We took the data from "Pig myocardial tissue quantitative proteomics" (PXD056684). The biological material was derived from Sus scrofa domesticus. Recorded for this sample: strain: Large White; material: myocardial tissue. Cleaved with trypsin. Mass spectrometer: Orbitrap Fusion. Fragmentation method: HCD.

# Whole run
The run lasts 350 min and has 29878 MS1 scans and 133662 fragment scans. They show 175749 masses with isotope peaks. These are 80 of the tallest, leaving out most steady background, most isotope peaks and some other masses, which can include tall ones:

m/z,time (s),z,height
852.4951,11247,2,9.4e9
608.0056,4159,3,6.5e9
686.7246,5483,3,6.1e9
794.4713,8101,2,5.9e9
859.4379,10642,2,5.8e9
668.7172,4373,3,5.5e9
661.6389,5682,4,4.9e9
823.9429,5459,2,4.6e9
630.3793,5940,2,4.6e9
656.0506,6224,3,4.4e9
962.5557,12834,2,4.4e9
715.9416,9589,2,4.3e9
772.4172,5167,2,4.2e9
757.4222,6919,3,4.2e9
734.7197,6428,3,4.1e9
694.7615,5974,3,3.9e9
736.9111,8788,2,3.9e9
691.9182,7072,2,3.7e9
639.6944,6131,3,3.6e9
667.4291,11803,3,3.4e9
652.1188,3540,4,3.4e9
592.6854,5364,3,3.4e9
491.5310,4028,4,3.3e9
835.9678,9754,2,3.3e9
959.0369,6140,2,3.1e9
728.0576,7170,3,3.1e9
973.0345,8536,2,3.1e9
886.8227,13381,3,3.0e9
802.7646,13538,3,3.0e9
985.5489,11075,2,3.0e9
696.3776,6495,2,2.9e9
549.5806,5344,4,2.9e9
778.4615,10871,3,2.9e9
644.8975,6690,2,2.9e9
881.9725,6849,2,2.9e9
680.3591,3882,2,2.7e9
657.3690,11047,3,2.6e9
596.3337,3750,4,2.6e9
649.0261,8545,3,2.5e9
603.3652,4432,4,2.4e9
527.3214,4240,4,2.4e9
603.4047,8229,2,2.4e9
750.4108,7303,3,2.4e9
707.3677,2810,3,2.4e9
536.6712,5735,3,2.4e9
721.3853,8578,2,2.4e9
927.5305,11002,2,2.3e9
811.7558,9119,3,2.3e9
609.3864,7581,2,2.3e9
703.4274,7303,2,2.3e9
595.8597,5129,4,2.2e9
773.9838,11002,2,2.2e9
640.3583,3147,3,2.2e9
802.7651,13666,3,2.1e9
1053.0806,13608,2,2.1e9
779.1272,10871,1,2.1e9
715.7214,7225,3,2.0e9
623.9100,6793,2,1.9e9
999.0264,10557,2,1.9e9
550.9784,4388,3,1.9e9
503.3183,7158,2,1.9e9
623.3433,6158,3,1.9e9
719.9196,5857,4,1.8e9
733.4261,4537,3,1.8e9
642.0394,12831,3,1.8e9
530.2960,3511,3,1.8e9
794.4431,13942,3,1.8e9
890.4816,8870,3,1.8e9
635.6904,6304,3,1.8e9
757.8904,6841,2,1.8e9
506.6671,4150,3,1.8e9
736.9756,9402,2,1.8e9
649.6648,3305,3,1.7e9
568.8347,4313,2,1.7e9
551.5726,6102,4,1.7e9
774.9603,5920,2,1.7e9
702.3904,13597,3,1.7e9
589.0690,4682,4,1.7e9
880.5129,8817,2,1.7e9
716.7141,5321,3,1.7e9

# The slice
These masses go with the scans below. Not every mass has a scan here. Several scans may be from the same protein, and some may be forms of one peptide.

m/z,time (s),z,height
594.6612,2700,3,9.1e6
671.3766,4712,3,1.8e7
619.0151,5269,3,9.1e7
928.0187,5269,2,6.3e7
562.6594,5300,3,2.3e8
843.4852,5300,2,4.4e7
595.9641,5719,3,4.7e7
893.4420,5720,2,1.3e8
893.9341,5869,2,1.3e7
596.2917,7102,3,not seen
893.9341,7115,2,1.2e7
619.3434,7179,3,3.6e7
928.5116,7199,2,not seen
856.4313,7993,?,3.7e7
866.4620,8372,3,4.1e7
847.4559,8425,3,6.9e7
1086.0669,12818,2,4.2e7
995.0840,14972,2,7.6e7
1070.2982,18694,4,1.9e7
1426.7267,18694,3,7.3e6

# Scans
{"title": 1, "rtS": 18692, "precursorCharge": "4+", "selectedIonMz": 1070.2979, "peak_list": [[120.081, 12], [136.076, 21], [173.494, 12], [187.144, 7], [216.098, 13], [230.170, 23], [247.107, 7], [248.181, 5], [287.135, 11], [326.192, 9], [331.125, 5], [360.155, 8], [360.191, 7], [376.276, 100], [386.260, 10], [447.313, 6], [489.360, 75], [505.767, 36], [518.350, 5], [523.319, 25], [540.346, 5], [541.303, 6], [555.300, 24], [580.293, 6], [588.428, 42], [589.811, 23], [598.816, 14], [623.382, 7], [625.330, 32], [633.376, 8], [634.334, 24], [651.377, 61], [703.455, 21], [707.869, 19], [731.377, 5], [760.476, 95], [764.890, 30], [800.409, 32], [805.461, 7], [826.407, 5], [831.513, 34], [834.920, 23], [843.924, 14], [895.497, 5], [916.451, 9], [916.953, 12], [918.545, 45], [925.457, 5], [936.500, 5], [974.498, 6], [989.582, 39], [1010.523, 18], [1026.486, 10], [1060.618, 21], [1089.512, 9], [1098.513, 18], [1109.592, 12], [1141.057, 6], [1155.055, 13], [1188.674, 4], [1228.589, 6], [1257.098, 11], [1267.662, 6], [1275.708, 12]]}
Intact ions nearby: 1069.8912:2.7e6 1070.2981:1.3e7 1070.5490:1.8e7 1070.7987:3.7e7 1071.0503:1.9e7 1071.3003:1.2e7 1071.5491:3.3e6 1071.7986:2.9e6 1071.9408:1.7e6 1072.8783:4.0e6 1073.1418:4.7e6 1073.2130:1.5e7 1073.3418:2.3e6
Sequences that fit:
1. [TMT6plex]-GVHQPFDVSAFNASYSDSGLFGIYTISQAASAGDVIK[TMT6plex] (confidence 0.99)
Protein: Cytochrome b-c1 complex subunit 2, mitochondrial (A0A480ZC83)
Marked peaks: 120.08 (imm. F), 136.08 (imm. Y), 216.10 (int. SQ), 230.17 (tag ion), 287.14 (int. SQA), 326.19 (b4(2+)), 331.13 (int. SAGD), 360.16 (int. PFD), 376.28 (y1), 386.26 (b2), 489.36 (y2), 505.77 (b7(2+)), 523.32 (b3), 555.30 (b8(2+)), 588.43 (y3), 589.81 (b9-H2O(2+)), 598.82 (b9(2+)), 623.38 (a4), 625.33 (b10-H2O(2+)), 634.33 (b10(2+)), 651.38 (b4), 703.46 (y4), 707.87 (b11(2+)), 760.48 (y5), 764.89 (b12(2+)), 800.41 (b13(2+)), 831.51 (y6), 834.92 (b14-H2O(2+)), 843.92 (b14(2+)), 895.50 (b6), 916.45 (b15-H2O(2+)), 916.95 (b15-H2O(2+) iso1), 918.55 (y7), 925.46 (b15(2+)), 989.58 (y8), 1010.52 (b7), 1026.49 (b17(2+)), 1060.62 (y9), 1089.51 (b19-H2O(2+)), 1098.51 (b19(2+)), 1109.59 (b8), 1155.06 (b20(2+)), 1188.67 (y10), 1228.59 (b21(2+)), 1257.10 (b22(2+)), 1267.66 (b10), 1275.71 (y11)

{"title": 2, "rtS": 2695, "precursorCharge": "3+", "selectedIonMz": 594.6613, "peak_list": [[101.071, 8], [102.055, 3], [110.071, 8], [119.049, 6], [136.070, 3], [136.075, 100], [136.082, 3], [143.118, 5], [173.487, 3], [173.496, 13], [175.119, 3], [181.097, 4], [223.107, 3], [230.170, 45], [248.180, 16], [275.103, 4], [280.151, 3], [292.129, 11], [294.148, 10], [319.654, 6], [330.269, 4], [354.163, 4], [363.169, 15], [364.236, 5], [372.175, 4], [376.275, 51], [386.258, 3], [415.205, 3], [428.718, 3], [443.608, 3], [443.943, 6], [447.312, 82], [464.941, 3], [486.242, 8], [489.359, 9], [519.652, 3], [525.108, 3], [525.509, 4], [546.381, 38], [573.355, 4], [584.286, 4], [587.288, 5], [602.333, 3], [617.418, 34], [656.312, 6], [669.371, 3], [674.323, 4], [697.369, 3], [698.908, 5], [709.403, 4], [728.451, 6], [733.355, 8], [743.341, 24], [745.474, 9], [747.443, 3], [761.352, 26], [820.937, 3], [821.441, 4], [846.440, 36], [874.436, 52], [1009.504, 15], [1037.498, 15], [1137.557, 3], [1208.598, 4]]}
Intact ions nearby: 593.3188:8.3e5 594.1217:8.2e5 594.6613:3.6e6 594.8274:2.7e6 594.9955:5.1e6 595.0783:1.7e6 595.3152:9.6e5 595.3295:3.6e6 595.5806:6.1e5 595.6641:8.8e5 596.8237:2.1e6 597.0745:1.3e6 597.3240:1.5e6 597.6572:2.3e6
Sequences that fit:
1. RGSNATSSLYQAVAK[TMT6plex] (confidence 0.99)
Protein: Cytochrome b-c1 complex subunit 2, mitochondrial (A0A480ZC83)
Marked peaks: 101.07 (imm. Q), 136.08 (imm. Y), 230.17 (tag ion), 292.13 (int. YQ), 294.15 (b6(2+)), 372.18 (b8-H2O(2+)), 376.28 (y1), 415.21 (b4), 428.72 (b9-H2O(2+)), 447.31 (y2), 486.24 (b5), 546.38 (y3), 587.29 (b6), 617.42 (y4), 656.31 (b7-H2O), 674.32 (b7), 728.45 (y5-NH3), 733.36 (a8), 743.34 (b8-H2O), 745.47 (y5), 761.35 (b8), 846.44 (a9), 874.44 (b9), 1009.50 (a10), 1037.50 (b10)

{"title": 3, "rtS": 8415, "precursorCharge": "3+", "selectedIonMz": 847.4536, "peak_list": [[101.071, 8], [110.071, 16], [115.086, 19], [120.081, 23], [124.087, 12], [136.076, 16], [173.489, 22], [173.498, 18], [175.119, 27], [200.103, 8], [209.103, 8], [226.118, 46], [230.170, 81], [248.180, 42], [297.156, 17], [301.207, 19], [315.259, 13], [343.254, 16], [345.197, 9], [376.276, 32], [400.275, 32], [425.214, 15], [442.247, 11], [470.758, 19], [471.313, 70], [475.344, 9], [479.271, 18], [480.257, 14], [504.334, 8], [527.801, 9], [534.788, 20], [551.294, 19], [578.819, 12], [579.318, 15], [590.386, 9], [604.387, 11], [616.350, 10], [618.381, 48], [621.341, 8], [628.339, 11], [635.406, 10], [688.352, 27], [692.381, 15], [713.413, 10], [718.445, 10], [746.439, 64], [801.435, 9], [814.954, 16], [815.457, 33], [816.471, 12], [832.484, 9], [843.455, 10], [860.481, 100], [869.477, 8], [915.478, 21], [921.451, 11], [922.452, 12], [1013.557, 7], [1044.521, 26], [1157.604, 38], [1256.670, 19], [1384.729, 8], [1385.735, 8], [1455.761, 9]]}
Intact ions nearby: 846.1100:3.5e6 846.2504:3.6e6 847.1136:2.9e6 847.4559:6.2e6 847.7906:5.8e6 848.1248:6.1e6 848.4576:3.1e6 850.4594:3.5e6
Sequences that fit:
1. [TMT6plex]-AVAFQNPQAQVLENLHAAAYR (confidence 0.99)
Protein: Cytochrome b-c1 complex subunit 2, mitochondrial (A0A480ZC83)
Marked peaks: 101.07 (imm. Q), 110.07 (imm. H), 120.08 (imm. F), 136.08 (imm. Y), 175.12 (y1), 200.10 (int. QA), 209.10 (int. HA), 226.12 (int. PQ), 230.17 (tag ion), 297.16 (int. PQA), 301.21 (b1), 400.28 (b2), 425.21 (int. PQAQ), 471.31 (b3), 480.26 (y4), 551.29 (y5), 590.39 (a4), 618.38 (b4), 688.35 (y6), 718.45 (a5), 746.44 (b5), 801.44 (y7), 832.48 (a6), 843.46 (b6-NH3), 860.48 (b6), 915.48 (y8), 1044.52 (y9), 1157.60 (y10), 1256.67 (y11), 1384.73 (y12), 1385.74 (y12 iso1), 1455.76 (y13)

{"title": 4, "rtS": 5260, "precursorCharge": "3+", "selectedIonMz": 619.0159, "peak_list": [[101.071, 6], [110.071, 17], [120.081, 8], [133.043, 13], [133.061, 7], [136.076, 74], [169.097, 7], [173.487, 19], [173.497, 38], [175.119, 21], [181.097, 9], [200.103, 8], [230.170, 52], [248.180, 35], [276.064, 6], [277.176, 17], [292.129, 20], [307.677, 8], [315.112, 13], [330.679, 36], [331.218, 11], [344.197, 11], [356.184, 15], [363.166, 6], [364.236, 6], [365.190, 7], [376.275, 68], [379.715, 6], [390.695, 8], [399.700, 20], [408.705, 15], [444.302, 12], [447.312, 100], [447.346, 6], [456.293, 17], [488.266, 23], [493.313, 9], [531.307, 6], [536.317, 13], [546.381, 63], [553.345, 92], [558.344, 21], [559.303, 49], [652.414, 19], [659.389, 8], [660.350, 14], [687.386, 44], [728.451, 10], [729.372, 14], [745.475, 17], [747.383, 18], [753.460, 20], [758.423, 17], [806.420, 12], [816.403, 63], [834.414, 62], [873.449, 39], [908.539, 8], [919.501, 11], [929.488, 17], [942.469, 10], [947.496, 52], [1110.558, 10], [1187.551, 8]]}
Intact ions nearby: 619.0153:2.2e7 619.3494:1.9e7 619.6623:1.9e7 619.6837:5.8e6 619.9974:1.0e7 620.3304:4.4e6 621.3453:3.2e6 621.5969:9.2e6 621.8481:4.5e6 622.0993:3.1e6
Against scan 2, this peptide measures about 73.06 Da heavier. The peaks in common include that scan's y1, y2, y3 and y5. Moved by the same mass: scan 2's b4 to 488.27 (b3 here), b5 to 559.30 (b4 here), b6 to 660.35 (b5 here), b7 to 747.38 (b6 here), b8 to 834.41 (b7 here).
Sequences that fit:
1. [TMT6plex]-GSNATSSLYQAVAK[TMT6plex] (confidence 0.99)
Protein: Cytochrome b-c1 complex subunit 2, mitochondrial (A0A480ZC83)
Marked peaks: 101.07 (imm. Q), 136.08 (imm. Y), 200.10 (int. QA), 230.17 (tag ion), 292.13 (int. YQ), 363.17 (int. YQA), 376.28 (y1), 447.31 (y2), 488.27 (b3), 531.31 (a4), 546.38 (y3), 559.30 (b4), 660.35 (b5), 728.45 (y5-NH3), 729.37 (b6-H2O), 745.48 (y5), 747.38 (b6), 806.42 (a7), 816.40 (b7-H2O), 834.41 (b7), 908.54 (y6), 919.50 (a8), 929.49 (b8-H2O), 947.50 (b8), 1110.56 (b9)
Another precursor seems to contribute: [TMT6plex]-TLNEADC[Carbamidomethyl]ATVPPAIR/3 at m/z 619.66, with 175.12 (y1), 444.30 (b2), 456.29 (y4), 553.35 (y5), 558.34 (b3), 652.41 (y6), 687.39 (b4), 753.46 (y7), 758.42 (b5), 873.45 (b6)

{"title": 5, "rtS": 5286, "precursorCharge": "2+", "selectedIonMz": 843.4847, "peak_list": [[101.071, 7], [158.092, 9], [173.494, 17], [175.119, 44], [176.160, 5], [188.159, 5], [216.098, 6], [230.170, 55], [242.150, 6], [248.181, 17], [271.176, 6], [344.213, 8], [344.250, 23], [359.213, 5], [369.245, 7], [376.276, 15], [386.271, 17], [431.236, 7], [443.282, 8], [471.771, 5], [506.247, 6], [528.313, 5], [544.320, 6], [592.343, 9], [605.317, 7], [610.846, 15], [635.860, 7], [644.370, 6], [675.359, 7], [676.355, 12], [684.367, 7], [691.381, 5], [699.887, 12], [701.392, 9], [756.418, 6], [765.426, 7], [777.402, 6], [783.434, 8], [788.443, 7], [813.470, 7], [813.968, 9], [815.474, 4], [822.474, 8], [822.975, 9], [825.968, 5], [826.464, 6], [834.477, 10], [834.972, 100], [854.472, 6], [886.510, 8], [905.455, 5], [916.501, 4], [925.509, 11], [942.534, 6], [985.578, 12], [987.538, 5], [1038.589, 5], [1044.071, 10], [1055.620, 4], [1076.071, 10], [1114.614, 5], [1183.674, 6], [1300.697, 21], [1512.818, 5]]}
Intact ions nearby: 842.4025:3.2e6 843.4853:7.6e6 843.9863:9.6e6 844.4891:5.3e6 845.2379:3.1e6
Sequences that fit:
1. [TMT6plex]-RWEVAALQSQLR (confidence 0.99)
Protein: Cytochrome b-c1 complex subunit 2, mitochondrial (A0A480ZC83)
Marked peaks: 101.07 (imm. Q), 158.09 (y1-NH3), 175.12 (y1), 216.10 (int. QS), 230.17 (tag ion), 242.15 (int. LQ), 271.18 (y2-NH3), 386.27 (b1), 471.77 (b6(2+)), 528.31 (b7(2+)), 592.34 (b8(2+)), 635.86 (b9(2+)), 684.37 (b3-NH3), 691.38 (b10-NH3(2+)), 699.89 (b10(2+)), 701.39 (b3), 783.43 (b4-NH3), 815.47 (y7), 834.48 (prec-H2O(2+)), 834.97 (prec-NH3(2+)), 854.47 (b5-NH3), 886.51 (y8), 925.51 (b6-NH3), 942.53 (b6), 985.58 (y9), 1038.59 (b7-NH3), 1055.62 (b7), 1114.61 (y10), 1183.67 (b8), 1300.70 (y11)

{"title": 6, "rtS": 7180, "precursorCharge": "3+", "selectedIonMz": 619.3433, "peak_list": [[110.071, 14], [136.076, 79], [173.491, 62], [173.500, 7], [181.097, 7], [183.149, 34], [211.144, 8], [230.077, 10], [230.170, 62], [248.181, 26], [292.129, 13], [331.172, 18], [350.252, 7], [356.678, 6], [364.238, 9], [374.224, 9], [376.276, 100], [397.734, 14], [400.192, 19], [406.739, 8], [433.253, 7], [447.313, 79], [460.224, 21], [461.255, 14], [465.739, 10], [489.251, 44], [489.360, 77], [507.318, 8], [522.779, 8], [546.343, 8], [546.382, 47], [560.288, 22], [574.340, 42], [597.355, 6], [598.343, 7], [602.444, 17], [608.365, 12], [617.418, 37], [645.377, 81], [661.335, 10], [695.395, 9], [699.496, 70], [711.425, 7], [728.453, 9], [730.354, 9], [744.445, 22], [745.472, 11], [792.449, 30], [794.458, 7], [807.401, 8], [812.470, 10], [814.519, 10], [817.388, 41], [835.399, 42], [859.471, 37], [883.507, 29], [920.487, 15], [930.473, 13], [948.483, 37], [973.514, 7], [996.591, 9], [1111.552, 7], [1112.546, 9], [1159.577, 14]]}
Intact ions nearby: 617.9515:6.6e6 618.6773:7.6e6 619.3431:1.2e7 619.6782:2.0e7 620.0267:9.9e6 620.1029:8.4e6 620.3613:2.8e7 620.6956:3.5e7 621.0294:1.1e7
Relative to scan 4, the neutral mass is about 0.98 Da heavier. Recurring here: scan 4's y1, y2, y3 and y5. Moved by the same mass: scan 4's b3 to 489.25, b4 to 560.29, b5 to 661.34, b7 to 835.40, b8 to 948.48.
Sequences that fit:
1. [TMT6plex]-GSN[Deamidated]ATSSLYQAVAK[TMT6plex] (confidence 0.99)
Protein: Cytochrome b-c1 complex subunit 2, mitochondrial (A0A480ZC83)
Marked peaks: 136.08 (imm. Y), 230.17 (tag ion), 292.13 (int. YQ), 374.22 (b2), 376.28 (y1), 447.31 (y2), 461.26 (a3), 489.25 (b3), 546.38 (y3), 560.29 (b4), 598.34 (y9(2+)), 617.42 (y4), 661.34 (b5), 728.45 (y5-NH3), 730.35 (b6-H2O), 745.47 (y5), 807.40 (a7), 817.39 (b7-H2O), 835.40 (b7), 920.49 (a8), 930.47 (b8-H2O), 948.48 (b8), 1111.55 (b9), 1112.55 (b9 iso1)

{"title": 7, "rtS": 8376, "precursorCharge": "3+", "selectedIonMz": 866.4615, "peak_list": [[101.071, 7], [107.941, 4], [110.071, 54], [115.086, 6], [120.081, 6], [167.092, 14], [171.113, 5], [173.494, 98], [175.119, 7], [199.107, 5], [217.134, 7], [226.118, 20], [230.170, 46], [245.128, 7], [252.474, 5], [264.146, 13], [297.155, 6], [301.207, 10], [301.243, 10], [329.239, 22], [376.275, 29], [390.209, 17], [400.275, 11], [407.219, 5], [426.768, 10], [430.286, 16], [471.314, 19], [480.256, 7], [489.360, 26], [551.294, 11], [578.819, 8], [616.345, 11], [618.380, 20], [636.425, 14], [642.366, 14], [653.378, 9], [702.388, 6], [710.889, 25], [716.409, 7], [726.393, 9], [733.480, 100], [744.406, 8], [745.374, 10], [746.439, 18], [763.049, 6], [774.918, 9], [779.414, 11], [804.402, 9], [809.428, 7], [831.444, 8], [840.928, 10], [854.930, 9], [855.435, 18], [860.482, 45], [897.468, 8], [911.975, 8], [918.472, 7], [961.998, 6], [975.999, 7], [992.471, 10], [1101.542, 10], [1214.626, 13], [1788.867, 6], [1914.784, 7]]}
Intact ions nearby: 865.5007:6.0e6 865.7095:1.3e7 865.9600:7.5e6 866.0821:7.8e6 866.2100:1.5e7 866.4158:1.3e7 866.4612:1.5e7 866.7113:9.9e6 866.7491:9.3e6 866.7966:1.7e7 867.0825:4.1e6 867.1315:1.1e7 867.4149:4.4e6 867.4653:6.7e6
Relative to scan 3, this peptide measures about 57.02 Da heavier. Recurring here: that scan's b2, b3, b4, b5, b6, y1, y4 and y5. Shifted by that mass: scan 3's y6 to 745.37, y9 to 1101.54, y10 to 1214.63.
Sequences that fit:
1. [TMT6plex]-AVAFQNPQAQVLENLH[Carbamidomethyl]AAAYR (confidence 0.75)
2. other (confidence 0.25)
Protein: Cytochrome b-c1 complex subunit 2, mitochondrial (A0A480ZC83), if the peptide is right
Marked peaks: 101.07 (imm. Q), 110.07 (imm. H), 120.08 (imm. F), 175.12 (y1), 230.17 (tag ion), 297.16 (int. PQA), 301.21 (b1), 400.28 (b2), 471.31 (b3), 480.26 (y4), 551.29 (y5), 618.38 (b4), 745.37 (y6), 746.44 (b5), 860.48 (b6), 1101.54 (y9), 1214.63 (y10)

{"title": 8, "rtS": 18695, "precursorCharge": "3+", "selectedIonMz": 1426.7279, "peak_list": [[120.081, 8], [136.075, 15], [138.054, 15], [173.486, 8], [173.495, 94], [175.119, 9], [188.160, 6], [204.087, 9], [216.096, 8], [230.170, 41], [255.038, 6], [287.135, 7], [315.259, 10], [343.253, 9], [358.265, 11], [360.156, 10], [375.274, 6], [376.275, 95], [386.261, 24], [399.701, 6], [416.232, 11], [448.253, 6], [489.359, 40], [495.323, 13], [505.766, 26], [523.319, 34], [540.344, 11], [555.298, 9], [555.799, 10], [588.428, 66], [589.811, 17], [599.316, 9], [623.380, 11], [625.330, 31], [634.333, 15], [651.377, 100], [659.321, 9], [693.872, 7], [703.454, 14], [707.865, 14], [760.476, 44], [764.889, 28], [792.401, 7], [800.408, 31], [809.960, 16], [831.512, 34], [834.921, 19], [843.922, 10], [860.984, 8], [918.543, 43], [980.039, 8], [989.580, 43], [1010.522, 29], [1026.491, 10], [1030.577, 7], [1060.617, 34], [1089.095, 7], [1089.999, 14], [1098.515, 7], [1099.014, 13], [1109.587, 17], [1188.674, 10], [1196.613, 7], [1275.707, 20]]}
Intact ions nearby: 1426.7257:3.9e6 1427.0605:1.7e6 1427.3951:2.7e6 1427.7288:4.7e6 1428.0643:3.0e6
Same neutral mass as scan 1, at another charge and at about the same time. Recurring here: that scan's y4, y5, y6, y7, y8, y9, y10 and y11.
Sequences that fit:
1. [TMT6plex]-GVHQPFDVSAFNASYSDSGLFGIYTISQAASAGDVIK[TMT6plex] (confidence 0.99)
Protein: Cytochrome b-c1 complex subunit 2, mitochondrial (A0A480ZC83)
Marked peaks: 120.08 (imm. F), 136.08 (imm. Y), 216.10 (int. SQ), 230.17 (tag ion), 287.14 (int. SQA), 358.27 (a2), 360.16 (int. PFD), 376.28 (y1), 386.26 (b2), 448.25 (b6(2+)), 489.36 (y2), 495.32 (a3), 505.77 (b7(2+)), 523.32 (b3), 555.30 (b8(2+)), 555.80 (b8(2+) iso1), 588.43 (y3), 589.81 (b9-H2O(2+)), 623.38 (a4), 625.33 (b10-H2O(2+)), 634.33 (b10(2+)), 651.38 (b4), 703.45 (y4), 707.87 (b11(2+)), 760.48 (y5), 764.89 (b12(2+)), 800.41 (b13(2+)), 831.51 (y6), 834.92 (b14-H2O(2+)), 843.92 (b14(2+)), 918.54 (y7), 989.58 (y8), 1010.52 (b7), 1026.49 (b17(2+)), 1060.62 (y9), 1090.00 (b19-NH3(2+)), 1098.52 (b19(2+)), 1099.01 (b19(2+) iso1), 1109.59 (b8), 1188.67 (y10), 1196.61 (b9), 1275.71 (y11)

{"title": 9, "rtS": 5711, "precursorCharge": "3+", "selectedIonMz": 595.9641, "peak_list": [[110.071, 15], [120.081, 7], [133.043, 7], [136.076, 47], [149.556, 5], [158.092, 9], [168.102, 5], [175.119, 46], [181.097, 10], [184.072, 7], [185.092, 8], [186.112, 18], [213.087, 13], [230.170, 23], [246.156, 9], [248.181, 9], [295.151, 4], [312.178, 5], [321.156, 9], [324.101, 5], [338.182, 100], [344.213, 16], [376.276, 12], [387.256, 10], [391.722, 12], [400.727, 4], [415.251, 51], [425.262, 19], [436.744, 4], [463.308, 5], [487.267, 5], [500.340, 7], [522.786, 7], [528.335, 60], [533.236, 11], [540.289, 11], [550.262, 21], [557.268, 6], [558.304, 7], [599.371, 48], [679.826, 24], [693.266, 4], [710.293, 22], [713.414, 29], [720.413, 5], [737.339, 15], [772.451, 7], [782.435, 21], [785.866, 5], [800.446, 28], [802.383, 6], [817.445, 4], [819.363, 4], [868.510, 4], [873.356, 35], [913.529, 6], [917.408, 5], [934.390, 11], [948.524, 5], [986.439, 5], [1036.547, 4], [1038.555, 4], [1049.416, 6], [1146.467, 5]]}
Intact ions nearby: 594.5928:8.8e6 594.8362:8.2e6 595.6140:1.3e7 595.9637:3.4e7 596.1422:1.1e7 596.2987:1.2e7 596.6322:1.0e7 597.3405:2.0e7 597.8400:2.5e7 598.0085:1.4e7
Sequences that fit:
1. [TMT6plex]-NALANSLYC[Carbamidomethyl]PDYR (confidence 0.99)
Protein: Cytochrome b-c1 complex subunit 2, mitochondrial (A0A480ZC83)
Marked peaks: 133.04 (imm. C(cam)), 136.08 (imm. Y), 158.09 (y1-NH3), 175.12 (y1), 185.09 (int. PD-CO), 213.09 (int. PD), 230.17 (tag ion), 321.16 (y2-NH3), 324.10 (int. YC[Carbamidomethyl]), 338.18 (y2), 344.21 (b1), 387.26 (a2), 415.25 (b2), 500.34 (a3), 528.34 (b3), 533.24 (y4-NH3), 550.26 (y4), 599.37 (b4), 693.27 (y5-NH3), 710.29 (y5), 713.41 (b5), 772.45 (a6), 782.44 (b6-H2O), 800.45 (b6), 873.36 (y6), 913.53 (b7), 986.44 (y7)

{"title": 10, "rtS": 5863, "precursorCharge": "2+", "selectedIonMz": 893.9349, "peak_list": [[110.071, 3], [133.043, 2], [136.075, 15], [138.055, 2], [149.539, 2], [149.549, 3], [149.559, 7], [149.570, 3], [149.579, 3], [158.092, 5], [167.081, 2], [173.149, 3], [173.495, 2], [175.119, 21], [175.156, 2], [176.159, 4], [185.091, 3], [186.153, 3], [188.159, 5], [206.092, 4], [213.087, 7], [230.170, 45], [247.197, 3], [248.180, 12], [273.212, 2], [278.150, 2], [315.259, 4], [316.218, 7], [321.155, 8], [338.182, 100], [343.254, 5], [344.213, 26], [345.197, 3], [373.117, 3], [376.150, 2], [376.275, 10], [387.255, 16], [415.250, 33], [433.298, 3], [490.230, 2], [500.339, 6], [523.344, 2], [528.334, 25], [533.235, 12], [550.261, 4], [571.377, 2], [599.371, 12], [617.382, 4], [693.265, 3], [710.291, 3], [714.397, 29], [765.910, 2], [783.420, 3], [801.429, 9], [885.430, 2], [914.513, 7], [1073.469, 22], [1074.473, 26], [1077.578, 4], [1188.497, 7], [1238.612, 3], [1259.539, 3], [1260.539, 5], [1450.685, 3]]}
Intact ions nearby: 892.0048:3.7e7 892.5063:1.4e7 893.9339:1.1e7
Against scan 9, the neutral mass is about 0.98 Da heavier. Shared peaks include scan 9's b1, b2, b3, b4, y1, y2, y4 and y5. Moved by the same mass: scan 9's b5 to 714.40, b6 to 801.43, b7 to 914.51.
Sequences that fit:
1. [TMT6plex]-NALAN[Deamidated]SLYC[Carbamidomethyl]PDYR (confidence 0.99)
Protein: Cytochrome b-c1 complex subunit 2, mitochondrial (A0A480ZC83)
Marked peaks: 133.04 (imm. C(cam)), 136.08 (imm. Y), 158.09 (y1-NH3), 175.12 (y1), 185.09 (int. PD-CO), 213.09 (int. PD), 230.17 (tag ion), 316.22 (a1), 321.16 (y2-NH3), 338.18 (y2), 344.21 (b1), 373.12 (int. C[Carbamidomethyl]PD), 376.15 (int. PDY), 387.26 (a2), 415.25 (b2), 500.34 (a3), 528.33 (b3), 533.24 (y4-NH3), 550.26 (y4), 571.38 (a4), 599.37 (b4), 693.27 (y5-NH3), 710.29 (y5), 714.40 (b5), 783.42 (b6-H2O), 801.43 (b6), 914.51 (b7), 1073.47 (y8), 1074.47 (y8 iso1), 1077.58 (b8), 1188.50 (y9), 1259.54 (y10)

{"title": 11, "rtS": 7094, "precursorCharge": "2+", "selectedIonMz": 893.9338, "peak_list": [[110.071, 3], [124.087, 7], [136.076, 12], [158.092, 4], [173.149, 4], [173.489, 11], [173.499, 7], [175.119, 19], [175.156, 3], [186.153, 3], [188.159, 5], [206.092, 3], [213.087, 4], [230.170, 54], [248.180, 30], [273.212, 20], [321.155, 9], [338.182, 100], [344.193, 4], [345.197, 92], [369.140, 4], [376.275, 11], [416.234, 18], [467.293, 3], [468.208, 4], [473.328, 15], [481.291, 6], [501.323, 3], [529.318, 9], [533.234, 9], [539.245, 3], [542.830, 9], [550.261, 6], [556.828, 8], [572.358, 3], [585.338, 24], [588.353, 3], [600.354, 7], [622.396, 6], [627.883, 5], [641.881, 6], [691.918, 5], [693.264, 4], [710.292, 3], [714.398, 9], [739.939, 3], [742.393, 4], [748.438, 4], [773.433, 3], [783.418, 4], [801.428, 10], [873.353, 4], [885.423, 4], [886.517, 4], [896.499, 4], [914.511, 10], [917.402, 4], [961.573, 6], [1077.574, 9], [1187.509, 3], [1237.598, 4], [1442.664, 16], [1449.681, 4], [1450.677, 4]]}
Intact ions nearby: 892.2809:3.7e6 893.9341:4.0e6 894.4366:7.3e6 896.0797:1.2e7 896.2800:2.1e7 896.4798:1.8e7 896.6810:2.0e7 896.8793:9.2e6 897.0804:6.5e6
Same precursor as scan 10, but 21 min later. A modification may sit on another residue here, which would move the fragments between the two sites. Recurring here: scan 10's b5, b6, b7, b8, y1, y2, y4 and y5.
Sequences that fit:
1. [TMT6plex]-N[Deamidated]ALANSLYC[Carbamidomethyl]PDYR (confidence 0.99)
Protein: Cytochrome b-c1 complex subunit 2, mitochondrial (A0A480ZC83)
Marked peaks: 136.08 (imm. Y), 158.09 (y1-NH3), 175.12 (y1), 213.09 (int. PD), 230.17 (tag ion), 321.16 (y2-NH3), 338.18 (y2), 345.20 (b1), 416.23 (b2), 501.32 (a3), 529.32 (b3), 533.23 (y4-NH3), 550.26 (y4), 572.36 (a4), 600.35 (b4), 693.26 (y5-NH3), 710.29 (y5), 714.40 (b5), 773.43 (a6), 783.42 (b6-H2O), 801.43 (b6), 873.35 (y6), 885.42 (prec-NH3(2+)), 886.52 (a7), 896.50 (b7-H2O), 914.51 (b7), 1077.57 (b8), 1187.51 (y9), 1237.60 (b9), 1442.66 (y12), 1449.68 (b11), 1450.68 (b11 iso1)

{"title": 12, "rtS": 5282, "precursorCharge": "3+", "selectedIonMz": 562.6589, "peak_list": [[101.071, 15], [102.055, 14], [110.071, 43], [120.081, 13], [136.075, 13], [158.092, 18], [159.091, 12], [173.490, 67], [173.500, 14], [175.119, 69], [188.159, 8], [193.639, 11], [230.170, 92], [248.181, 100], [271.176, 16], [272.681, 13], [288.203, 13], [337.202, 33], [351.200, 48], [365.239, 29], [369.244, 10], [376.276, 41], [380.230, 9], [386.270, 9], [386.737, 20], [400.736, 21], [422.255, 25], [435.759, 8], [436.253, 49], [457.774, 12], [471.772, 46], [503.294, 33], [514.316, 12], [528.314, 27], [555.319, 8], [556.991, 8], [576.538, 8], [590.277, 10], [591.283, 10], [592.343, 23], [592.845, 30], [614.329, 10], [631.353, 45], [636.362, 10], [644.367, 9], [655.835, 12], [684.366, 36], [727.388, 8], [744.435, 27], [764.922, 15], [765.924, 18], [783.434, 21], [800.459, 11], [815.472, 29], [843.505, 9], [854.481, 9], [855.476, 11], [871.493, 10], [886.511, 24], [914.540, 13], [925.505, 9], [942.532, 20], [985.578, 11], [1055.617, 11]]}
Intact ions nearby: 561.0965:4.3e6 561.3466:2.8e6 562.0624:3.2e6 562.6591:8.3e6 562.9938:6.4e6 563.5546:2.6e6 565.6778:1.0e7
The same neutral mass as scan 5, in a different charge state and at about the same time. Recurring here: that scan's b6(2+), b7, b7(2+), b8(2+), y1, y7, y8 and y9.
Sequences that fit:
1. [TMT6plex]-RWEVAALQSQLR (confidence 0.99)
Protein: Cytochrome b-c1 complex subunit 2, mitochondrial (A0A480ZC83)
Marked peaks: 101.07 (imm. Q), 102.06 (imm. E), 158.09 (y1-NH3), 159.09 (imm. W), 175.12 (y1), 193.64 (b1(2+)), 230.17 (tag ion), 271.18 (y2-NH3), 288.20 (y2), 351.20 (b3(2+)), 386.27 (b1), 400.74 (b4(2+)), 436.25 (b5(2+)), 471.77 (b6(2+)), 503.29 (y4), 528.31 (b7(2+)), 555.32 (b2-NH3), 592.34 (b8(2+)), 592.85 (b8(2+) iso1), 614.33 (y5-NH3), 631.35 (y5), 684.37 (b3-NH3), 744.44 (y6), 783.43 (b4-NH3), 800.46 (b4), 815.47 (y7), 843.51 (a5), 871.49 (b5), 886.51 (y8), 914.54 (a6), 925.51 (b6-NH3), 942.53 (b6), 985.58 (y9), 1055.62 (b7)

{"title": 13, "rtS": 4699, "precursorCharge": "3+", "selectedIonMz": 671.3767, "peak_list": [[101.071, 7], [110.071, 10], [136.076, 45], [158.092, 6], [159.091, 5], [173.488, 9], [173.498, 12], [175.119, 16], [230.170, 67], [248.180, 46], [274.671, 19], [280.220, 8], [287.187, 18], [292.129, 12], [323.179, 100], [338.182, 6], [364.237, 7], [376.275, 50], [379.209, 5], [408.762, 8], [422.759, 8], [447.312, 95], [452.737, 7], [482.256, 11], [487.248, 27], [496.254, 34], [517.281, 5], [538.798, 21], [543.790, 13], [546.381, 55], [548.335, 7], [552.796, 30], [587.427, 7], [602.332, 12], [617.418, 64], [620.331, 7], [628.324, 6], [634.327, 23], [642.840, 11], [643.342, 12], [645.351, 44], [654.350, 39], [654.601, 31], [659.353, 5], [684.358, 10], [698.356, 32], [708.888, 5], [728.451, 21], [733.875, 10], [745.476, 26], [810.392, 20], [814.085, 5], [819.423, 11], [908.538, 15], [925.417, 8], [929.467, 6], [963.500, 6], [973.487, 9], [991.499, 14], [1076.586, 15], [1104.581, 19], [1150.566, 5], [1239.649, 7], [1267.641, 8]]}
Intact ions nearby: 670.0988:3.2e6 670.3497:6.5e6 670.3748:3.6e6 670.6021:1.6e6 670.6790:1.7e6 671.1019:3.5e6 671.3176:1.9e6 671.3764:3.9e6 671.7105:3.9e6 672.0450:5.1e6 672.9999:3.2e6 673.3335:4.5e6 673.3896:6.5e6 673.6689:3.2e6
Compared with scan 6, the neutral mass is about 156.10 Da heavier. The peaks in common include that scan's y1, y2, y3, y4 and y5. Moved by the same mass: scan 6's b3 to 645.35 (b4 here), b7 to 991.50 (b8 here), b8 to 1104.58 (b9 here), b9 to 1267.64 (b10 here).
Sequences that fit:
1. [TMT6plex]-RGSN[Deamidated]ATSSLYQAVAK[TMT6plex] (confidence 0.98)
Protein: Cytochrome b-c1 complex subunit 2, mitochondrial (A0A480ZC83)
Marked peaks: 101.07 (imm. Q), 136.08 (imm. Y), 230.17 (tag ion), 292.13 (int. YQ), 323.18 (b4(2+)), 376.28 (y1), 447.31 (y2), 452.74 (b7(2+)), 487.25 (b8-H2O(2+)), 496.25 (b8(2+)), 543.79 (b9-H2O(2+)), 546.38 (y3), 552.80 (b9(2+)), 617.42 (y4), 628.32 (b4-NH3), 634.33 (b10(2+)), 645.35 (b4), 698.36 (b11(2+)), 728.45 (y5-NH3), 733.88 (b12(2+)), 745.48 (y5), 908.54 (y6), 963.50 (a8), 973.49 (b8-H2O), 991.50 (b8), 1076.59 (a9), 1104.58 (b9), 1239.65 (a10), 1267.64 (b10)

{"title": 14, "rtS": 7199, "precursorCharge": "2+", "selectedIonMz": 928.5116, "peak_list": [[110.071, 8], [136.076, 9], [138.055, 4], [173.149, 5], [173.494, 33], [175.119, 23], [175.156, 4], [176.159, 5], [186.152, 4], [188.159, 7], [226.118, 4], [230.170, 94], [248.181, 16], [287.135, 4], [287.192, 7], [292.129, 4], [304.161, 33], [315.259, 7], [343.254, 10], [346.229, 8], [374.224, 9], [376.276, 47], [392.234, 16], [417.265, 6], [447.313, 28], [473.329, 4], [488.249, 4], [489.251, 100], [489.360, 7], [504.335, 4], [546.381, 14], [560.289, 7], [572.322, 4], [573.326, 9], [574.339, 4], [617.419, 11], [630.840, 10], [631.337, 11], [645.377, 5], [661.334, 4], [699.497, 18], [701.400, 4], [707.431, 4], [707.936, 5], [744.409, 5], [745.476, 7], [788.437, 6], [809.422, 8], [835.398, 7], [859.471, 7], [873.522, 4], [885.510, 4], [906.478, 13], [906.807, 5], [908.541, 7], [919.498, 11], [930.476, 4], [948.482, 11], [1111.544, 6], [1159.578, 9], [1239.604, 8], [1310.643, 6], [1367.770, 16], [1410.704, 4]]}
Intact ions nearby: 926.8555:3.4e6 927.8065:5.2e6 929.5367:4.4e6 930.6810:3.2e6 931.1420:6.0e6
The same neutral mass as scan 6, at another charge and at about the same time. The peaks in common include scan 6's b7, b8, b9, y1, y2, y3, y4 and y5.
Sequences that fit:
1. [TMT6plex]-GSN[Deamidated]ATSSLYQAVAK[TMT6plex] (confidence 0.99)
Protein: Cytochrome b-c1 complex subunit 2, mitochondrial (A0A480ZC83)
Marked peaks: 136.08 (imm. Y), 230.17 (tag ion), 287.19 (b1), 292.13 (int. YQ), 346.23 (a2), 374.22 (b2), 376.28 (y1), 447.31 (y2), 489.25 (b3), 546.38 (y3), 560.29 (b4), 617.42 (y4), 661.33 (b5), 745.48 (y5), 835.40 (b7), 908.54 (y6), 919.50 (prec-H2O(2+)), 930.48 (b8-H2O), 948.48 (b8), 1111.54 (b9), 1239.60 (b10), 1310.64 (b11), 1367.77 (y11)

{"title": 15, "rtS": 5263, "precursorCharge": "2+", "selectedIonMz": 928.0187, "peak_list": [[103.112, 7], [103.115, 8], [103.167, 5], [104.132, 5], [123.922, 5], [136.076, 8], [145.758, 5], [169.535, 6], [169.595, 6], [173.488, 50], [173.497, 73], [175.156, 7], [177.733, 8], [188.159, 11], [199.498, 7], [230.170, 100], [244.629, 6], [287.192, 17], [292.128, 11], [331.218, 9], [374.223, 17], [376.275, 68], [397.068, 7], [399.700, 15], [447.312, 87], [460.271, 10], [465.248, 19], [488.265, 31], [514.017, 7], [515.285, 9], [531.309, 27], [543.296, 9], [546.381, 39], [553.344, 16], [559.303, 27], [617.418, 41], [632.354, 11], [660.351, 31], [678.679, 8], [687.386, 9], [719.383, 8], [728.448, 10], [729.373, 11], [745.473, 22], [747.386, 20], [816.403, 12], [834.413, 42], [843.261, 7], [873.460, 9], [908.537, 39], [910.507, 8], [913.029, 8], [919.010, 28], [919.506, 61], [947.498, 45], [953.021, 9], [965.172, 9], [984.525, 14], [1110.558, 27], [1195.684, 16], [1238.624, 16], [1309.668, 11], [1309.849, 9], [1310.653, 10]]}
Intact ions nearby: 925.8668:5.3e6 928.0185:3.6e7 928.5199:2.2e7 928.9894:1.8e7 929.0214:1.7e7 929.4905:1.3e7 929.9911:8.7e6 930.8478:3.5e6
The same neutral mass as scan 4, in a different charge state and at about the same time. Shared peaks include that scan's b7, b8, b9, y1, y2, y3, y5 and y6.
Sequences that fit:
1. [TMT6plex]-GSNATSSLYQAVAK[TMT6plex] (confidence 0.99)
Protein: Cytochrome b-c1 complex subunit 2, mitochondrial (A0A480ZC83)
Marked peaks: 136.08 (imm. Y), 230.17 (tag ion), 287.19 (b1), 292.13 (int. YQ), 374.22 (b2), 376.28 (y1), 447.31 (y2), 460.27 (a3), 488.27 (b3), 531.31 (a4), 546.38 (y3), 559.30 (b4), 617.42 (y4), 632.35 (a5), 660.35 (b5), 719.38 (a6), 728.45 (y5-NH3), 729.37 (b6-H2O), 745.47 (y5), 747.39 (b6), 816.40 (b7-H2O), 834.41 (b7), 908.54 (y6), 919.01 (prec-H2O(2+)), 919.51 (prec-NH3(2+)), 947.50 (b8), 1110.56 (b9), 1195.68 (y9), 1238.62 (b10), 1309.67 (b11)

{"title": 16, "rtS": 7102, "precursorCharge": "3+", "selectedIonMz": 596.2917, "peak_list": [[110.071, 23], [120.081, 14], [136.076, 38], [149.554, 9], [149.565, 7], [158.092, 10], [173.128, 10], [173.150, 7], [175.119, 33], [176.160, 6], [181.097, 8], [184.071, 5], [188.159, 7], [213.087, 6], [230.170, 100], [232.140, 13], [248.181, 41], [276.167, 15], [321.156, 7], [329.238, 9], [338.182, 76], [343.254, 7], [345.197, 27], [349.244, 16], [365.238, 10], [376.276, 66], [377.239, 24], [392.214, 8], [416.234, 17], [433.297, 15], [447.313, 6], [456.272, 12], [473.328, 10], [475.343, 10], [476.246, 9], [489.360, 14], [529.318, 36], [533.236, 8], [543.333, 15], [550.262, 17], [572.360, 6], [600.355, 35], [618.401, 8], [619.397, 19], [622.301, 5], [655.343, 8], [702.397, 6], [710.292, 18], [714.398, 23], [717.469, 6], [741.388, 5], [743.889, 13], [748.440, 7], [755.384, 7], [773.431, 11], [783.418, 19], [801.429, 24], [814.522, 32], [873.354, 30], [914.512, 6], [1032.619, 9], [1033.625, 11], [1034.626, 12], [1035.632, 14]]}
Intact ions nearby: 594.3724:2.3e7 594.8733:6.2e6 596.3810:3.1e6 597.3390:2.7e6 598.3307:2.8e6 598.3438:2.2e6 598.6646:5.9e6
Same neutral mass as scan 11, at another charge and at about the same time. Recurring here: scan 11's b5, b6, b7, y1, y2, y4, y5 and y6.
Sequences that fit:
1. [TMT6plex]-N[Deamidated]ALANSLYC[Carbamidomethyl]PDYR (confidence 0.99)
Protein: Cytochrome b-c1 complex subunit 2, mitochondrial (A0A480ZC83)
Marked peaks: 136.08 (imm. Y), 158.09 (y1-NH3), 175.12 (y1), 230.17 (tag ion), 321.16 (y2-NH3), 338.18 (y2), 345.20 (b1), 416.23 (b2), 529.32 (b3), 533.24 (y4-NH3), 550.26 (y4), 572.36 (a4), 600.36 (b4), 710.29 (y5), 714.40 (b5), 773.43 (a6), 783.42 (b6-H2O), 801.43 (b6), 873.35 (y6), 914.51 (b7)

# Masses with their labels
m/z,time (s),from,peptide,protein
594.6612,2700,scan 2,RGSNATSSLYQAVAK[TMT6plex],"Cytochrome b-c1 complex subunit 2, mitochondrial (A0A480ZC83)"
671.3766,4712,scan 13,[TMT6plex]-RGSN[Deamidated]ATSSLYQAVAK[TMT6plex],"Cytochrome b-c1 complex subunit 2, mitochondrial (A0A480ZC83)"
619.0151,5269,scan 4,[TMT6plex]-GSNATSSLYQAVAK[TMT6plex],"Cytochrome b-c1 complex subunit 2, mitochondrial (A0A480ZC83)"
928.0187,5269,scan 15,[TMT6plex]-GSNATSSLYQAVAK[TMT6plex],"Cytochrome b-c1 complex subunit 2, mitochondrial (A0A480ZC83)"
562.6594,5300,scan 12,[TMT6plex]-RWEVAALQSQLR,"Cytochrome b-c1 complex subunit 2, mitochondrial (A0A480ZC83)"
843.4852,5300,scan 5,[TMT6plex]-RWEVAALQSQLR,"Cytochrome b-c1 complex subunit 2, mitochondrial (A0A480ZC83)"
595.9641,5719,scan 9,[TMT6plex]-NALANSLYC[Carbamidomethyl]PDYR,"Cytochrome b-c1 complex subunit 2, mitochondrial (A0A480ZC83)"
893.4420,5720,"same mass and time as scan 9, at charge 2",[TMT6plex]-NALANSLYC[Carbamidomethyl]PDYR,"Cytochrome b-c1 complex subunit 2, mitochondrial (A0A480ZC83)"
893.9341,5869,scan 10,[TMT6plex]-NALAN[Deamidated]SLYC[Carbamidomethyl]PDYR,"Cytochrome b-c1 complex subunit 2, mitochondrial (A0A480ZC83)"
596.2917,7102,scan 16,[TMT6plex]-N[Deamidated]ALANSLYC[Carbamidomethyl]PDYR,"Cytochrome b-c1 complex subunit 2, mitochondrial (A0A480ZC83)"
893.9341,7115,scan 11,[TMT6plex]-N[Deamidated]ALANSLYC[Carbamidomethyl]PDYR,"Cytochrome b-c1 complex subunit 2, mitochondrial (A0A480ZC83)"
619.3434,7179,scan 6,[TMT6plex]-GSN[Deamidated]ATSSLYQAVAK[TMT6plex],"Cytochrome b-c1 complex subunit 2, mitochondrial (A0A480ZC83)"
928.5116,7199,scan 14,[TMT6plex]-GSN[Deamidated]ATSSLYQAVAK[TMT6plex],"Cytochrome b-c1 complex subunit 2, mitochondrial (A0A480ZC83)"
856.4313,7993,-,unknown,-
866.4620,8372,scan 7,[TMT6plex]-AVAFQNPQAQVLENLH[Carbamidomethyl]AAAYR (uncertain),"Cytochrome b-c1 complex subunit 2, mitochondrial (A0A480ZC83), if the peptide is right"
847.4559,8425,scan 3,[TMT6plex]-AVAFQNPQAQVLENLHAAAYR,"Cytochrome b-c1 complex subunit 2, mitochondrial (A0A480ZC83)"
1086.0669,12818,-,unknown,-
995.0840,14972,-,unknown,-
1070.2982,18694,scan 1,[TMT6plex]-GVHQPFDVSAFNASYSDSGLFGIYTISQAASAGDVIK[TMT6plex],"Cytochrome b-c1 complex subunit 2, mitochondrial (A0A480ZC83)"
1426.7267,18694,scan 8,[TMT6plex]-GVHQPFDVSAFNASYSDSGLFGIYTISQAASAGDVIK[TMT6plex],"Cytochrome b-c1 complex subunit 2, mitochondrial (A0A480ZC83)"

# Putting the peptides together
- Scans 1, 2, 3, 4, 5, 6, 8, 9, 10, 11, 12, 13, 14, 15 and 16: 6 peptides of Cytochrome b-c1 complex subunit 2, mitochondrial (A0A480ZC83). These scans cover residues 151-162, 166-199 and 304-355 of its 456 residues. Scan 7 may belong here too.